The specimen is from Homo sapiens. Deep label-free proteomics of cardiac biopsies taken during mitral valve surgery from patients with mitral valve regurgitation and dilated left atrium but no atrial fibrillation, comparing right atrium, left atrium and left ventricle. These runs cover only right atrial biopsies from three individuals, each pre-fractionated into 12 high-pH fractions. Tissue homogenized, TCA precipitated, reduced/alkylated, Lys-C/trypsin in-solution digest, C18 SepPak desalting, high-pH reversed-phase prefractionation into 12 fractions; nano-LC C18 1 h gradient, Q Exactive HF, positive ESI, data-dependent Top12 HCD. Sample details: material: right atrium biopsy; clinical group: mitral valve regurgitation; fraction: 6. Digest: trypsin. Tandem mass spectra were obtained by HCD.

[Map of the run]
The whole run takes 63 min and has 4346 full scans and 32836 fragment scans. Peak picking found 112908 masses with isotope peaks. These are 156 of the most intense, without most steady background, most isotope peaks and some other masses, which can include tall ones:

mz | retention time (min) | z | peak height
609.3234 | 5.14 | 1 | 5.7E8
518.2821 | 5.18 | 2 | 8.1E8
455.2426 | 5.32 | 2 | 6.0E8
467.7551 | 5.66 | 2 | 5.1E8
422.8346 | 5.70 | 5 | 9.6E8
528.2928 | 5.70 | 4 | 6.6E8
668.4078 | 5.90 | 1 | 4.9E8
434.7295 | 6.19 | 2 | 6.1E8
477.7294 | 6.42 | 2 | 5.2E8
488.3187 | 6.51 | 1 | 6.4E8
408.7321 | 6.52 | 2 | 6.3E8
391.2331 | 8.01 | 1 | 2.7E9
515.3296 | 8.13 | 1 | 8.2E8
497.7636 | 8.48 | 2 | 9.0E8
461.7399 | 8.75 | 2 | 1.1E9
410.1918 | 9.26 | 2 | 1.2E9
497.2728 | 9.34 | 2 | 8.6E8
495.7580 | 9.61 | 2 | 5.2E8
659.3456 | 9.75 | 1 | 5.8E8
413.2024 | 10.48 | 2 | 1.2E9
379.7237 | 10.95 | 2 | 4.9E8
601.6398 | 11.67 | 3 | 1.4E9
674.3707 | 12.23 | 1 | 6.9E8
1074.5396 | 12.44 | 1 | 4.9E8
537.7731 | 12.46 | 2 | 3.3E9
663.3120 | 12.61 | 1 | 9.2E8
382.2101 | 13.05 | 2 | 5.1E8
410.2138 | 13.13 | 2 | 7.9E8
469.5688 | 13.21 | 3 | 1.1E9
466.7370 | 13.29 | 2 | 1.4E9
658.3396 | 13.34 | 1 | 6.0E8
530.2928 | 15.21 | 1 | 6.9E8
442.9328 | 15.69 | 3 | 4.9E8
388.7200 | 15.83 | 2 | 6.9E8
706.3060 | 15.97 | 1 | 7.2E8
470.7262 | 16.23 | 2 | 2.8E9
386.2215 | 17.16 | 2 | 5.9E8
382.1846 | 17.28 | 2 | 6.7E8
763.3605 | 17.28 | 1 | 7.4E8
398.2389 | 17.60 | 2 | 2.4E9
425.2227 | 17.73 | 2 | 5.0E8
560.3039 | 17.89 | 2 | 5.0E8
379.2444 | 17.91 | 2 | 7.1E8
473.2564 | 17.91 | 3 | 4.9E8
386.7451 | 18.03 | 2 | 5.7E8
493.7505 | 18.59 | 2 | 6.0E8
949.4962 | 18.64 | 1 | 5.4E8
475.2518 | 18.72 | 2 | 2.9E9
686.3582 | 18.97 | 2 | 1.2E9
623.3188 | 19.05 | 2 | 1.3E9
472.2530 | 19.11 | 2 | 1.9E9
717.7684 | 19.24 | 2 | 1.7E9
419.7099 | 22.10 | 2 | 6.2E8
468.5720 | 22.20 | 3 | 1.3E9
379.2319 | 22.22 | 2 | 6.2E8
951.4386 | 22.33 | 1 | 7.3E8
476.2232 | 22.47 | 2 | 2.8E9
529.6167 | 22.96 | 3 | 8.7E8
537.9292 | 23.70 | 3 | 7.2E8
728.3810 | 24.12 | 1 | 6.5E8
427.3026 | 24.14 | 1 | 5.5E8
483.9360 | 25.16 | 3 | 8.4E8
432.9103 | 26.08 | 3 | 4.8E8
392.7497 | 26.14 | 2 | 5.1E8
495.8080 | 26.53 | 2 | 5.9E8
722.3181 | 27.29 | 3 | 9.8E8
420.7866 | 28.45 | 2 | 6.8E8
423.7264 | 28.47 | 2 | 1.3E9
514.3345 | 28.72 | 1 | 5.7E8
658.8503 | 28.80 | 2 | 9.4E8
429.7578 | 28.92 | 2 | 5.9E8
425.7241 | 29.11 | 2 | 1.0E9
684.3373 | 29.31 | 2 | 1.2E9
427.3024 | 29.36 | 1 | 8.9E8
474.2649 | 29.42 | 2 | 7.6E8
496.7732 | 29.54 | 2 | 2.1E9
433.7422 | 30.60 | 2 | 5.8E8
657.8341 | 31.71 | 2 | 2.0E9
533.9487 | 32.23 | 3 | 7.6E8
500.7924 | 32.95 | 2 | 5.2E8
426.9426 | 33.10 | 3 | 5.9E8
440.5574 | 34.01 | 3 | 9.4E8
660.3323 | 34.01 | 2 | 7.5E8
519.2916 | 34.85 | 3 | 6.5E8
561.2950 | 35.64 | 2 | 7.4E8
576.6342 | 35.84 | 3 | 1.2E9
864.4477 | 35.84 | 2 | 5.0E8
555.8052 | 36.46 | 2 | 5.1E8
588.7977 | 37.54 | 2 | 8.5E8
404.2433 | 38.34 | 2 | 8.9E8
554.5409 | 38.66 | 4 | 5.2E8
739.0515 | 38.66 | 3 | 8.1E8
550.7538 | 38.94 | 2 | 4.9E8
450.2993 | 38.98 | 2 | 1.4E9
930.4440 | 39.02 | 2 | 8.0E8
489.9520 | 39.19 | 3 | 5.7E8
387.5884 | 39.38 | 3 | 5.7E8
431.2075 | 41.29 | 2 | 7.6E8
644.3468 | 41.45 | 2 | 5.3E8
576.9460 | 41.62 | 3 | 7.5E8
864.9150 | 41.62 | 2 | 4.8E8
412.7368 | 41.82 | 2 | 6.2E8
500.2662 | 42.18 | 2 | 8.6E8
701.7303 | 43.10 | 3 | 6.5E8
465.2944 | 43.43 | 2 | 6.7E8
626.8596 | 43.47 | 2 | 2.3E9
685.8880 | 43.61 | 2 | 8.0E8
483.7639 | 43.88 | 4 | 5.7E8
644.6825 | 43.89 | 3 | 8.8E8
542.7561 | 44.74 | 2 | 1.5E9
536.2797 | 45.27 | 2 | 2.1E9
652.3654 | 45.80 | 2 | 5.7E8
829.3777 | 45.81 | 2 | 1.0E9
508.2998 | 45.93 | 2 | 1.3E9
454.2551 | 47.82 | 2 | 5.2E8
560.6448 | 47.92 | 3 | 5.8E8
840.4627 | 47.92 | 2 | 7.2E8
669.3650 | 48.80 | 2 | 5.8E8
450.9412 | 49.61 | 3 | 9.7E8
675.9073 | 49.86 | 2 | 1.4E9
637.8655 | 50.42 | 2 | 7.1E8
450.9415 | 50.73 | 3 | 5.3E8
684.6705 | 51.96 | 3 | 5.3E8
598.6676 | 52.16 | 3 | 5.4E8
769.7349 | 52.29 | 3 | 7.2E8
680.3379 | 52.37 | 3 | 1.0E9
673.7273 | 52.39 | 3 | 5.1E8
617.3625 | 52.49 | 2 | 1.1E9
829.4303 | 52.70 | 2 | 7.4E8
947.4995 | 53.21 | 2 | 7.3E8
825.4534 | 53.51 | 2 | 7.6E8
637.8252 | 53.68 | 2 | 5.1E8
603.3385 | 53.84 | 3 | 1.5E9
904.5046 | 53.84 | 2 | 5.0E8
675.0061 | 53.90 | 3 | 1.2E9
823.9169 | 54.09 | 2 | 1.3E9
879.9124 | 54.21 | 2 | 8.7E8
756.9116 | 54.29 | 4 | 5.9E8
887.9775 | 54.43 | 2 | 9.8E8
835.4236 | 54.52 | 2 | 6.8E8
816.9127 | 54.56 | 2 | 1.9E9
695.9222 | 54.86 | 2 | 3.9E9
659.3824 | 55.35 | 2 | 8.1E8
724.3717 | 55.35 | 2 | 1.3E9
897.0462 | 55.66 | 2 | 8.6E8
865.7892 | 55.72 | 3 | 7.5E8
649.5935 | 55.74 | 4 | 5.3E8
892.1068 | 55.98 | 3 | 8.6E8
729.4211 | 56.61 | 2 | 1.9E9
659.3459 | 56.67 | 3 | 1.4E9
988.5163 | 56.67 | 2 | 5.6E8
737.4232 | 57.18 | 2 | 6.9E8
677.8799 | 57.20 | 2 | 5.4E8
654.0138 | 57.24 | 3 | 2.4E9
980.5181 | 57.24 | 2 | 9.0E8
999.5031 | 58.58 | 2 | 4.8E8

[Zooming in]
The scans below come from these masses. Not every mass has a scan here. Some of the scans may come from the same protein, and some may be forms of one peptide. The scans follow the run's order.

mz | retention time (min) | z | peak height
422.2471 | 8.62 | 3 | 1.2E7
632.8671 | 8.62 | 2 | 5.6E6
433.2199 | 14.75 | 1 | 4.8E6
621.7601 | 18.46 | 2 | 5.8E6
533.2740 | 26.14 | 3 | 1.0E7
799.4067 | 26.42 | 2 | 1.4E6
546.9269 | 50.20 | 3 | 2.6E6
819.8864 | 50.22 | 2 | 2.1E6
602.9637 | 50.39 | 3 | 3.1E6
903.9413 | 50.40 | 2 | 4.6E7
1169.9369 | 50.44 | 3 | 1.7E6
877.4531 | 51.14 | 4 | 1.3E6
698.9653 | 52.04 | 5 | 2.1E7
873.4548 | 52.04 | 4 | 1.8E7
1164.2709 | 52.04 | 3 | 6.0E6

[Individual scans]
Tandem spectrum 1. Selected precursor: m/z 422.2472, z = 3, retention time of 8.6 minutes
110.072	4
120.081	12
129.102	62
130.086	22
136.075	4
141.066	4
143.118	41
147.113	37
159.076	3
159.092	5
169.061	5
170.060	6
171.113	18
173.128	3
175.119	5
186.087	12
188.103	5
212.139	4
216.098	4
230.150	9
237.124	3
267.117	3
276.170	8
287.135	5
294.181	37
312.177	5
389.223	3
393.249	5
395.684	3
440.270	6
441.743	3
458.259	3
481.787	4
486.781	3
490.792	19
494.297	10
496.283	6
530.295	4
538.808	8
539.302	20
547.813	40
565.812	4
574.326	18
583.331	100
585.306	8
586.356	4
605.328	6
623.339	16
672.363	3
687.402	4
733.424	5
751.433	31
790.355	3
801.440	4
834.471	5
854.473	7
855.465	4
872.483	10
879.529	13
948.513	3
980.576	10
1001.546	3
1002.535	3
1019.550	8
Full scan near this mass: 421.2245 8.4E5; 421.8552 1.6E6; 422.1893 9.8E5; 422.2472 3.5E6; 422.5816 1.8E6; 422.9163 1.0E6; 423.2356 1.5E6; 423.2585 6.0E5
Potential peptides: {"VANTKKETVFK": "99%"}
Peak labels:
y1 147.113
y2 294.181
y3 393.249
y4 494.297
y5 623.339
y6 751.433
y7 879.529
y7^2 440.270
y8 980.576
y8^2 490.792
y9^2 547.813
y10^2 583.331
y10^3 389.223
b2 171.113
b8 872.483
y1-H2O 129.102
y1-NH3 130.086
y2-H2O 276.170
y5-H2O 605.328
y6-H2O 733.424
y8-H2O^2 481.787
y9-H2O^2 538.808
y9-NH3^2 539.302
y10-H2O^2 574.326
b5-H2O 496.283
b8-H2O 854.473
a2 143.118
AN internal 186.087
NT-CO internal 188.103
TK-H2O internal 212.139
NT internal 216.098
TK internal 230.150
ANT internal 287.135
KETV internal 458.259
F immonium 120.081

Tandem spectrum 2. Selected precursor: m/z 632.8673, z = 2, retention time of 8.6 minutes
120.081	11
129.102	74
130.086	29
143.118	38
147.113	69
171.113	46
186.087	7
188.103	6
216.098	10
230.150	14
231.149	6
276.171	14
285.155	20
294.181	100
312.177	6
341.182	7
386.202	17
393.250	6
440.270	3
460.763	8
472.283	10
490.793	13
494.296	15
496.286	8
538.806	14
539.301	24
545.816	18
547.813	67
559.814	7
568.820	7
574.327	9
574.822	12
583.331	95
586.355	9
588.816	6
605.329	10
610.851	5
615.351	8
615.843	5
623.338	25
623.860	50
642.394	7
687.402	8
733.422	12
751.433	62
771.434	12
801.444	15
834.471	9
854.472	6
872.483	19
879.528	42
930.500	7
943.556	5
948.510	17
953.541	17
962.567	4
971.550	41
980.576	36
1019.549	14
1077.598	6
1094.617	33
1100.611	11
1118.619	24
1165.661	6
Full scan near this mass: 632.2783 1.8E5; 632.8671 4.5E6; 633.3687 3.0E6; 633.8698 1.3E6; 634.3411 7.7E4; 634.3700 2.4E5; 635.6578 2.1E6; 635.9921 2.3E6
The same neutral mass as scan 1, at another charge and at about the same time. Recurring here: that scan's y5, y6, y7, y7^2, y8, y8^2, y9^2 and y10^2.
Potential peptides: {"VANTKKETVFK": "99%"}
Peak labels:
y1 147.113
y2 294.181
y3 393.250
y4 494.296
y5 623.338
y5^2 312.177
y6 751.433
y7 879.528
y7^2 440.270
y8 980.576
y8^2 490.793
y9 1094.617
y9^2 547.813
y10 1165.661
y10^2 583.331
b2 171.113
b3 285.155
b4 386.202
b6 642.394
b7 771.434
b8 872.483
b9 971.550
b10 1118.619
b10^2 559.814
y1-H2O 129.102
y1-NH3 130.086
y2-H2O 276.171
y5-H2O 605.329
y6-H2O 733.422
y8-H2O 962.567
y9-NH3 1077.598
y9-H2O^2 538.806
y9-NH3^2 539.301
y10-H2O^2 574.327
y10-NH3^2 574.822
b5-H2O 496.286
b8-H2O 854.472
b9-H2O 953.541
b10-H2O 1100.611
a2 143.118
a9 943.556
precursor-H2O^2 623.860
AN internal 186.087
NT-CO internal 188.103
NT internal 216.098
TK internal 230.150
F immonium 120.081

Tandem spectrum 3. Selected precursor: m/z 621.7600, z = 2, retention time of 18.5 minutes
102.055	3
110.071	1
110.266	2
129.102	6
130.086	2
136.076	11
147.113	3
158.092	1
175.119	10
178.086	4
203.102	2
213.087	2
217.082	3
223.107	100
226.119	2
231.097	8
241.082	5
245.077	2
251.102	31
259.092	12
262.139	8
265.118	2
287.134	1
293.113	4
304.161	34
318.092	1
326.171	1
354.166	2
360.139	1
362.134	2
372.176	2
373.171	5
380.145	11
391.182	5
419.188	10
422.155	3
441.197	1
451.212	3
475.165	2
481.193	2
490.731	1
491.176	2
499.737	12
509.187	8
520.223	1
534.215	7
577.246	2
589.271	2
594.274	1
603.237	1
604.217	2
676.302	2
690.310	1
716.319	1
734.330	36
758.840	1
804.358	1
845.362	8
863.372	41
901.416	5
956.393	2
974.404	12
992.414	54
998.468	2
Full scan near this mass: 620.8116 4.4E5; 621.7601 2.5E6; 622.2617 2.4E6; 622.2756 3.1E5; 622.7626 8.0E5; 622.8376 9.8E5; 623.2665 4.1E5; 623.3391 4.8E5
Potential peptides: {"SYEEISDDER": "99%"}
Peak labels:
y1 175.119
y2 304.161
y3 419.188
y4 534.215
y6 734.330
y7 863.372
y8 992.414
b2 251.102
b3 380.145
b4 509.187
y1-NH3 158.092
y2-NH3 287.134
y5-H2O 603.237
y5-NH3 604.217
y6-H2O 716.319
y7-H2O 845.362
y8-H2O 974.404
b3-H2O 362.134
b4-H2O 491.176
a2 223.107
a4 481.193
DE-CO internal 217.082
EE-CO internal 231.097
EE-H2O internal 241.082
DE internal 245.077
EE internal 259.092
YE-CO internal 265.118
YE internal 293.113
SDD internal 318.092
EEI-H2O internal 354.166
EEI internal 372.176
YEE internal 422.155
E immonium 102.055
Y immonium 136.076

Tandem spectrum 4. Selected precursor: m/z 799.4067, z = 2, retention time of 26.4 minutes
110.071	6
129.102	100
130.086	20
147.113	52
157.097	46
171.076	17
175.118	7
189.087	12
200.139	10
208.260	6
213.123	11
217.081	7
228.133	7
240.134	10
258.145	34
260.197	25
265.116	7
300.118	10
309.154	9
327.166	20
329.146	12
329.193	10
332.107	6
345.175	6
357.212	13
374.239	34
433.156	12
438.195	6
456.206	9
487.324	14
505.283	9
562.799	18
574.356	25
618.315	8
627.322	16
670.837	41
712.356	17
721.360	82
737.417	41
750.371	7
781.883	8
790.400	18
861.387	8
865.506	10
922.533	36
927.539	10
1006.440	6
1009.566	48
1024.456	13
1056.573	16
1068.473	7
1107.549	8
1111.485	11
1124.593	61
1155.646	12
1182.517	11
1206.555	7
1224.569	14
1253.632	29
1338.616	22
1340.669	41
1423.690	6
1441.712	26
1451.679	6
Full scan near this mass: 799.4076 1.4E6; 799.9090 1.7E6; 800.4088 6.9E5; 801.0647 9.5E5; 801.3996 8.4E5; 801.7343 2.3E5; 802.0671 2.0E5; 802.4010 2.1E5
Potential peptides: {"GVTSEDSGKYSINIK": "99%"}
Peak labels:
y1 147.113
y2 260.197
y3 374.239
y4 487.324
y5 574.356
y6 737.417
y7 865.506
y8 922.533
y9 1009.566
y9^2 505.283
y10 1124.593
y10^2 562.799
y11 1253.632
y11^2 627.322
y12 1340.669
y12^2 670.837
y13 1441.712
y13^2 721.360
b2 157.097
b3 258.145
b4 345.175
b9 861.387
b10 1024.456
b11 1111.485
b12 1224.569
b13 1338.616
y1-NH3 130.086
y3-NH3 357.212
y11-H2O^2 618.315
y13-H2O 1423.690
y13-H2O^2 712.356
b3-H2O 240.134
b4-H2O 327.166
b5-H2O 456.206
b10-H2O 1006.440
b12-H2O 1206.555
a2 129.102
precursor-H2O^2 790.400
TS-H2O internal 171.076
TS internal 189.087
IN-CO internal 200.139
SE internal 217.081
IN internal 228.133
SED internal 332.107
TSED internal 433.156

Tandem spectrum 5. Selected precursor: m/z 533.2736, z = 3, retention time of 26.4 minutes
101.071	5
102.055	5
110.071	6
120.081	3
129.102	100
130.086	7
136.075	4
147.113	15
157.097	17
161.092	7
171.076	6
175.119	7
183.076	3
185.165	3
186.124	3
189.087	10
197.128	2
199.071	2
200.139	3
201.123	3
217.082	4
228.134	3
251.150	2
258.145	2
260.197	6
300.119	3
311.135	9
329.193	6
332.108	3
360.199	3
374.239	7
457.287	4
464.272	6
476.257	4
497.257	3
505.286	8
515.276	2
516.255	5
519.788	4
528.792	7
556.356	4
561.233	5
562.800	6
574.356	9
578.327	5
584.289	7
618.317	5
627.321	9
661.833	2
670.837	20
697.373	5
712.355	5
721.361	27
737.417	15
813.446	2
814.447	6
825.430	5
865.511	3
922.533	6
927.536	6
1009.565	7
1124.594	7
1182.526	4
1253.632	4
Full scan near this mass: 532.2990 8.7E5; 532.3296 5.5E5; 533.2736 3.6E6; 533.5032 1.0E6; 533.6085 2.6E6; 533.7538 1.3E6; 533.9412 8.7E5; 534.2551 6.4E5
The same neutral mass as scan 4, at another charge and at about the same time. The peaks in common include scan 4's y9, y9^2, y10, y10^2, y11, y11^2, y12^2 and y13^2.
Potential peptides: {"GVTSEDSGKYSINIK": "99%"}
Peak labels:
y1 147.113
y2 260.197
y3 374.239
y5 574.356
y6 737.417
y7 865.511
y8 922.533
y9 1009.565
y9^2 505.286
y10 1124.594
y10^2 562.800
y11 1253.632
y11^2 627.321
y12^2 670.837
y13^2 721.361
b2 157.097
b3 258.145
y1-NH3 130.086
y11-H2O^2 618.317
y12-H2O^2 661.833
y13-H2O^2 712.355
a2 129.102
TS-CO internal 161.092
TS-H2O internal 171.076
GK internal 186.124
TS internal 189.087
SE-H2O internal 199.071
IN-CO internal 200.139
VT internal 201.123
SE internal 217.082
IN internal 228.134
SED internal 332.108
E immonium 102.055
Y immonium 136.075

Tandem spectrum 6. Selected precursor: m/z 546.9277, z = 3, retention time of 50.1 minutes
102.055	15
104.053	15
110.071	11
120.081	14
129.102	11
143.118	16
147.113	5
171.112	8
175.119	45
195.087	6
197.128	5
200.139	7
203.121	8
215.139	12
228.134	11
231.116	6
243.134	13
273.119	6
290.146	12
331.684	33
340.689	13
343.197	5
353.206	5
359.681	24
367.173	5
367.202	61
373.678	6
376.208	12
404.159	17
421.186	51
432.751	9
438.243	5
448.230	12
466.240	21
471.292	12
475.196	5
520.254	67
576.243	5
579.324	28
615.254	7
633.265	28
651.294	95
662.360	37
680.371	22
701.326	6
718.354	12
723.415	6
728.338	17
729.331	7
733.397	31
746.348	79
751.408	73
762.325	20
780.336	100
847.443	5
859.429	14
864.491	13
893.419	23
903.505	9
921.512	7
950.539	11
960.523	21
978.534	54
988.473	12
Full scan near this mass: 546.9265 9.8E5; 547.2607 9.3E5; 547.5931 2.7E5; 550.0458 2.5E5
Potential peptides: {"C(+57.02)DKATGIIEMVMDR": "99%"}
Peak labels:
y1 175.119
y2 290.146
y3 421.186
y4 520.254
y5 651.294
y6 780.336
y7 893.419
b3 404.159
b4 475.196
b5 576.243
b6 633.265
b7 746.348
b7^2 373.678
b8 859.429
b9 988.473
y2-NH3 273.119
y6-H2O 762.325
b6-H2O 615.254
b7-H2O 728.338
a7 718.354
GI-CO internal 143.118
GI internal 171.112
KA internal 200.139
MV-CO internal 203.121
IE-CO internal 215.139
MV internal 231.116
IE internal 243.134
ATGI internal 343.197
E immonium 102.055
M immonium 104.053

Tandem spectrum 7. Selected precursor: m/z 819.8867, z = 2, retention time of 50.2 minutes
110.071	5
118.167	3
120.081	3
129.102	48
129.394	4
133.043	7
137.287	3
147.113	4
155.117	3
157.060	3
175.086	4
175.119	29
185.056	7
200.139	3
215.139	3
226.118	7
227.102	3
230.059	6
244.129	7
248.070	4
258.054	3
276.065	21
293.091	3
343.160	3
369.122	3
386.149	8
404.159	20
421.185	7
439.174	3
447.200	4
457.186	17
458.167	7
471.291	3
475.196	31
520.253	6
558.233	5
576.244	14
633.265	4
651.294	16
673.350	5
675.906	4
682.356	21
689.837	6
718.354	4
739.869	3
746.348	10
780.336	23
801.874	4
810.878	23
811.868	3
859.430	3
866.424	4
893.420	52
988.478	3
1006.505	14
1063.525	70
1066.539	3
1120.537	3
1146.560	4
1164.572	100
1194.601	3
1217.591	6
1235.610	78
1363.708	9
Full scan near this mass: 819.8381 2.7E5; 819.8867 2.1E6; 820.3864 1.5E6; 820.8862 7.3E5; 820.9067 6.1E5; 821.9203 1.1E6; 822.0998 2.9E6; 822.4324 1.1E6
Same neutral mass as scan 6, in a different charge state and at about the same time. The peaks in common include scan 6's b8, b9, y1, y3, y4, y5, y6 and y7.
Potential peptides: {"C(+57.02)DKATGIIEMVMDR": "99%"}
Peak labels:
y1 175.119
y3 421.185
y4 520.253
y5 651.294
y6 780.336
y7 893.420
y8 1006.505
y9 1063.525
y10 1164.572
y11 1235.610
y12 1363.708
y12^2 682.356
y13^2 739.869
b2 276.065
b3 404.159
b4 475.196
b5 576.244
b6 633.265
b7 746.348
b8 859.430
b9 988.478
y10-H2O 1146.560
y11-H2O 1217.591
y12-H2O^2 673.350
b2-H2O 258.054
b3-H2O 386.149
b4-H2O 457.186
b4-NH3 458.167
b5-H2O 558.233
a1 133.043
a2 248.070
a4 447.200
a7 718.354
precursor-H2O^2 810.878
KA internal 200.139
DK internal 244.129

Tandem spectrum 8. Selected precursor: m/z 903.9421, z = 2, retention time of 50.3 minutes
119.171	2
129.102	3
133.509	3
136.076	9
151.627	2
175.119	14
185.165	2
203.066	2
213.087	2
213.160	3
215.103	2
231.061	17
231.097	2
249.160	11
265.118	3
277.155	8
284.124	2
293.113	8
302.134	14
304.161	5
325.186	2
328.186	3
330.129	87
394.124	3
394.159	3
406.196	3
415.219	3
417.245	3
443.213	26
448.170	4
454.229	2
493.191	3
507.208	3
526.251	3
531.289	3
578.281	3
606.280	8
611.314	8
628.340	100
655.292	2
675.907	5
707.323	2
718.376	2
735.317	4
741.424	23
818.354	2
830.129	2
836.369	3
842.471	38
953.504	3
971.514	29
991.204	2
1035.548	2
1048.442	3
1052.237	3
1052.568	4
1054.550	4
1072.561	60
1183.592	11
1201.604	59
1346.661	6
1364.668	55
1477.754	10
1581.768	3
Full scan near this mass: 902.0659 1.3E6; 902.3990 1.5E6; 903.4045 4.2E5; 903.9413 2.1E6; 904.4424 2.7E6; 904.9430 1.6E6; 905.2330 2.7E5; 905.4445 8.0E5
Potential peptides: {"DDVLYETETLPNLER": "99%"}
Peak labels:
y1 175.119
y2 304.161
y3 417.245
y4 531.289
y5 628.340
y6 741.424
y7 842.471
y8 971.514
y9 1072.561
y10 1201.604
y11 1364.668
y12 1477.754
b2 231.061
b3 330.129
b4 443.213
b5 606.280
b6 735.317
b7 836.369
y5-NH3 611.314
y8-H2O 953.504
y9-H2O 1054.550
y10-H2O 1183.592
y11-H2O 1346.661
b7-H2O 818.354
b9-H2O 1048.442
a2 203.066
a3 302.134
a4 415.219
a5 578.281
a6 707.323
VL-CO internal 185.165
ET-H2O internal 213.087
VL internal 213.160
DV internal 215.103
ET internal 231.097
LY-CO internal 249.160
YE-CO internal 265.118
LY internal 277.155
YE internal 293.113
LPN internal 325.186
DVL internal 328.186
YET internal 394.159
LYE internal 406.196
PNLE internal 454.229
Y immonium 136.076

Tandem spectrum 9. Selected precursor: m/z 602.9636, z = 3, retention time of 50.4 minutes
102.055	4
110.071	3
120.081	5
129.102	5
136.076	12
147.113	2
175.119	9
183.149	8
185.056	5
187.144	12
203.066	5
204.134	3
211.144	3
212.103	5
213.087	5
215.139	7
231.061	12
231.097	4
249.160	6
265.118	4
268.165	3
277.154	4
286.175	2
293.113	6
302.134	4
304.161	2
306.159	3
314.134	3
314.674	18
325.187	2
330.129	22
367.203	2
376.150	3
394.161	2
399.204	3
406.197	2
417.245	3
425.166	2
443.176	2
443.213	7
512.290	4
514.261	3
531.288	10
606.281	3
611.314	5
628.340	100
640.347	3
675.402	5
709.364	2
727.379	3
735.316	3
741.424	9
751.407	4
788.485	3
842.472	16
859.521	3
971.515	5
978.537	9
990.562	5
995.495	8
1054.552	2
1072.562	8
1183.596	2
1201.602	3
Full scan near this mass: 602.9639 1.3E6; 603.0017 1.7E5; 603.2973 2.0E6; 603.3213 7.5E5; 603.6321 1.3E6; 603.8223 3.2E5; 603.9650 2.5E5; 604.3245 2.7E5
Same neutral mass as scan 8, in a different charge state and at about the same time. Recurring here: scan 8's y3, y4, y5, y6, y7, y8, y9 and y10.
Potential peptides: {"DDVLYETETLPNLER": "99%"}
Peak labels:
y1 175.119
y2 304.161
y3 417.245
y4 531.288
y5 628.340
y5^2 314.674
y6 741.424
y7 842.472
y8 971.515
y9 1072.562
y10 1201.602
b2 231.061
b3 330.129
b4 443.213
b5 606.281
b6 735.316
y4-NH3 514.261
y5-NH3 611.314
y5-NH3^2 306.159
y9-H2O 1054.552
y10-H2O 1183.596
a2 203.066
a3 302.134
LP-CO internal 183.149
TL-CO internal 187.144
LP internal 211.144
PN internal 212.103
ET-H2O internal 213.087
TL internal 215.139
ET internal 231.097
LY-CO internal 249.160
YE-CO internal 265.118
LY internal 277.154
YE internal 293.113
LPN internal 325.187
YET-H2O internal 376.150
YET internal 394.161
LYE internal 406.197
E immonium 102.055
Y immonium 136.076

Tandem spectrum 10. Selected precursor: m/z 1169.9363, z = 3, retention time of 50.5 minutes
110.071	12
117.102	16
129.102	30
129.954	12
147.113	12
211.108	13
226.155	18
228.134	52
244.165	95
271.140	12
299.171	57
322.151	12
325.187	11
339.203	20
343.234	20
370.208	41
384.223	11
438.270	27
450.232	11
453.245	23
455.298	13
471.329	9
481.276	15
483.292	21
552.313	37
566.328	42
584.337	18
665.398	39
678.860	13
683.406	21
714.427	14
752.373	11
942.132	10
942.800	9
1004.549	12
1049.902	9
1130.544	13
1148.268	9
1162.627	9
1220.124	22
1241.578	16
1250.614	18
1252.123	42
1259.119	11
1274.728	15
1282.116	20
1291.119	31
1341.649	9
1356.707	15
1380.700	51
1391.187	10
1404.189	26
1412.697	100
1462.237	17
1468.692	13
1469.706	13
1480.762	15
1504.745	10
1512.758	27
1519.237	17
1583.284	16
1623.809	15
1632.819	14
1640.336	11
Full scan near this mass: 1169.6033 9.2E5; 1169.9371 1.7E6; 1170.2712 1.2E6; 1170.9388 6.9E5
Potential peptides: {"VQAALTVPSHPYGITLLNC(+57.02)DGHSM(+15.99)TLGWKVPK via the M+1 peak": "85%"}
Peak labels:
y1 147.113
y2 244.165
y3 343.234
y4 471.329
y6 714.427
y10 1162.627
y12 1356.707
y12^2 678.860
y22^2 1252.123
y25^2 1412.697
y26^2 1462.237
y27^2 1512.758
y30^2 1640.336
b2 228.134
b3 299.171
b4 370.208
b5 483.292
b6 584.337
b7 683.406
b10 1004.549
y1-H2O 129.102
y2-H2O 226.155
y22-CH4SO^2 1220.124
y25-CH4SO^2 1380.700
y25-NH3^2 1404.189
y27-CH4SO^2 1480.762
b2-NH3 211.108
b6-H2O 566.328
b7-H2O 665.398
b30-NH3^2 1623.809
a5 455.298
precursor-CH4SO^3 1148.268
QAA internal 271.140
PSH internal 322.151
QAAL internal 384.223
H immonium 110.071

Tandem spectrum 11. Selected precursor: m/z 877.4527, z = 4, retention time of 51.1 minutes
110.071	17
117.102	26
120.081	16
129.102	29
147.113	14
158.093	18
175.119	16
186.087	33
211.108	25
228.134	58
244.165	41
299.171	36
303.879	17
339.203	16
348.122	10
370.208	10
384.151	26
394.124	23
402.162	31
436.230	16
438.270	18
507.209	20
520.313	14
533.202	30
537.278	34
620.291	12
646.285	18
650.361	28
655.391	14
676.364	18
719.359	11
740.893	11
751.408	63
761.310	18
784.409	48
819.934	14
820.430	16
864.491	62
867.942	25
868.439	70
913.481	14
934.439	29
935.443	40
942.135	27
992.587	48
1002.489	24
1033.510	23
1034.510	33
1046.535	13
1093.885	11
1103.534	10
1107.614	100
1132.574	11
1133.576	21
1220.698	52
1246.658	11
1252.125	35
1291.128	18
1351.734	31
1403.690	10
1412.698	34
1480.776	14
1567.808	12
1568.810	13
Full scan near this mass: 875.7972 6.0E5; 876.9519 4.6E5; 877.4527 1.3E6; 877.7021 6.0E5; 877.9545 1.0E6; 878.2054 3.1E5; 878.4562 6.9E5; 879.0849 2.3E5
Potential peptides: {"VQAALTVPSHPYGITLLNC(+57.02)DGHSM(+15.99)TLGWKVPK": "90%"}
Peak labels:
y1 147.113
y2 244.165
y22^2 1252.125
y25^2 1412.698
y25^3 942.135
y28^3 1046.535
y30^3 1093.885
b2 228.134
b3 299.171
b4 370.208
y1-H2O 129.102
y25-H2O^2 1403.690
b2-NH3 211.108
b12-H2O 1246.658
H immonium 110.071

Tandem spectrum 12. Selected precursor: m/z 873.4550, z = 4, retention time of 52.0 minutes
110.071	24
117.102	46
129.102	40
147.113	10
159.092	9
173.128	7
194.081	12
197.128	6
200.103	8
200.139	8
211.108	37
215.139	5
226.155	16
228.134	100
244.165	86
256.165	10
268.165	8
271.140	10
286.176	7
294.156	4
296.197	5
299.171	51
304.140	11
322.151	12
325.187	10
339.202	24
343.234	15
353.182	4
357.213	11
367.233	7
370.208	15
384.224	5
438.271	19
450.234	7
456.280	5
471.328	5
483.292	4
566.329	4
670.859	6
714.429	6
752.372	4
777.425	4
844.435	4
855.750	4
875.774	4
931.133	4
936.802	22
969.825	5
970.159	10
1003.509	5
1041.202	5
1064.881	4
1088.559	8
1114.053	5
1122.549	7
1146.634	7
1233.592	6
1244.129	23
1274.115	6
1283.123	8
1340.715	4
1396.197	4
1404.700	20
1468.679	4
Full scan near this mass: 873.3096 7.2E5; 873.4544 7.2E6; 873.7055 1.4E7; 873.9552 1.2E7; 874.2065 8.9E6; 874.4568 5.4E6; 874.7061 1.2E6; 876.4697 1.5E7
Relative to scan 11, the neutral mass is about 15.99 Da lighter. Shared peaks include that scan's b2, b3, b4, y1 and y2. Shifted by that mass, divided by the ion's charge: that scan's y22^2 to 1244.129, y25^2 to 1404.700, y25^3 to 936.802, y28^3 to 1041.202, y30^3 to 1088.559.
Potential peptides: {"VQAALTVPSHPYGITLLNC(+57.02)DGHSMTLGWKVPK": "90%"}
Peak labels:
y1 147.113
y2 244.165
y3 343.234
y4 471.328
y6 714.429
y10 1146.634
y12 1340.715
y12^2 670.859
y22^2 1244.129
y25^2 1404.700
y25^3 936.802
y26^3 969.825
y27^3 1003.509
y28^3 1041.202
y29^3 1064.881
y30^3 1088.559
b2 228.134
b3 299.171
b4 370.208
b5 483.292
y1-H2O 129.102
y2-H2O 226.155
y25-NH3^2 1396.197
b2-NH3 211.108
b4-NH3 353.182
b6-H2O 566.329
a2 200.139
VP internal 197.128
QA internal 200.103
LT internal 215.139
AAL internal 256.165
ALT-H2O internal 268.165
QAA internal 271.140
ALT internal 286.176
PSH-H2O internal 304.140
PSH internal 322.151
AALT internal 357.213
QAAL internal 384.224
H immonium 110.071
W immonium 159.092
y26^3 iso1 970.159

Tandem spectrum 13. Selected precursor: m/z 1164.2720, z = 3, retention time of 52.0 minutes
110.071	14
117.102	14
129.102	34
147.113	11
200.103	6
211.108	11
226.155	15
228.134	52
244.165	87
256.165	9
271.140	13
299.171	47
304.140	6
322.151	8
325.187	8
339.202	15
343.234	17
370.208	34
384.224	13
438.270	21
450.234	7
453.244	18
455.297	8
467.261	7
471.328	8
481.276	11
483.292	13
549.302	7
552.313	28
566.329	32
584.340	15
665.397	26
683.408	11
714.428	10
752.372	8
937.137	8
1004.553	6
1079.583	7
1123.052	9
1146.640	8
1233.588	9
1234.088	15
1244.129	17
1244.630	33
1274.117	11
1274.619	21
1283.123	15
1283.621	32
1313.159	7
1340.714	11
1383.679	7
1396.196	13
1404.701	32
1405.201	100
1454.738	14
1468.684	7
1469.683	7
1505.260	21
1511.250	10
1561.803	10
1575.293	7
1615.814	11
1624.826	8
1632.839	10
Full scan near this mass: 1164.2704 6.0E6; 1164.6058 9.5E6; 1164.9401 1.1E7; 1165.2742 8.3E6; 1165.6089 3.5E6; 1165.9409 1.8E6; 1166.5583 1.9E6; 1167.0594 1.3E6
Same neutral mass as scan 12, at another charge and at about the same time. Recurring here: scan 12's y2, y3, y4, y6, y10, y12, y22^2 and y25^2.
Potential peptides: {"VQAALTVPSHPYGITLLNC(+57.02)DGHSMTLGWKVPK": "90%"}
Peak labels:
y1 147.113
y2 244.165
y3 343.234
y4 471.328
y6 714.428
y10 1146.640
y12 1340.714
y22^2 1244.129
y25^2 1404.701
b2 228.134
b3 299.171
b4 370.208
b5 483.292
b6 584.340
b7 683.408
b10 1004.553
y1-H2O 129.102
y2-H2O 226.155
y25-NH3^2 1396.196
b2-NH3 211.108
b6-H2O 566.329
b7-H2O 665.397
b30-NH3^2 1615.814
a5 455.297
QA internal 200.103
AAL internal 256.165
QAA internal 271.140
PSH-H2O internal 304.140
PSH internal 322.151
QAAL internal 384.224
H immonium 110.071
y22^2 iso1 1244.630
y25^2 iso1 1405.201

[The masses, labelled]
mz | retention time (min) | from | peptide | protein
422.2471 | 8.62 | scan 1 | VANTKKETVFK | MYOM2
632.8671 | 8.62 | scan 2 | VANTKKETVFK | MYOM2
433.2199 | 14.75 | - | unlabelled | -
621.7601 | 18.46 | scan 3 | SYEEISDDER | MYOM2
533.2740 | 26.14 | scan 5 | GVTSEDSGKYSINIK | MYOM2
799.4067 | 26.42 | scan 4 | GVTSEDSGKYSINIK | MYOM2
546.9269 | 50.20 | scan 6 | C(+57.02)DKATGIIEMVMDR | MYOM2
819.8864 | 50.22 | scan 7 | C(+57.02)DKATGIIEMVMDR | MYOM2
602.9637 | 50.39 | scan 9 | DDVLYETETLPNLER | MYOM2
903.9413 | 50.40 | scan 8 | DDVLYETETLPNLER | MYOM2
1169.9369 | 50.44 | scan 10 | VQAALTVPSHPYGITLLNC(+57.02)DGHSM(+15.99)TLGWKVPK via the M+1 peak | MYOM2
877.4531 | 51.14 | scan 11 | VQAALTVPSHPYGITLLNC(+57.02)DGHSM(+15.99)TLGWKVPK | MYOM2
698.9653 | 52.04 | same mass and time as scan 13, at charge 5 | VQAALTVPSHPYGITLLNC(+57.02)DGHSMTLGWKVPK | MYOM2
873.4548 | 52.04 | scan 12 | VQAALTVPSHPYGITLLNC(+57.02)DGHSMTLGWKVPK | MYOM2
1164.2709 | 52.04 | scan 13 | VQAALTVPSHPYGITLLNC(+57.02)DGHSMTLGWKVPK | MYOM2

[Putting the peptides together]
- Scans 1, 2, 3, 4, 5, 6, 7, 8, 9, 10, 11, 12 and 13: 6 peptides of Myomesin-2 (MYOM2, P54296). These scans cover residues 704-735, 946-955, 1066-1079, 1152-1162, 1166-1180 and 1407-1421 of its 1465 residues.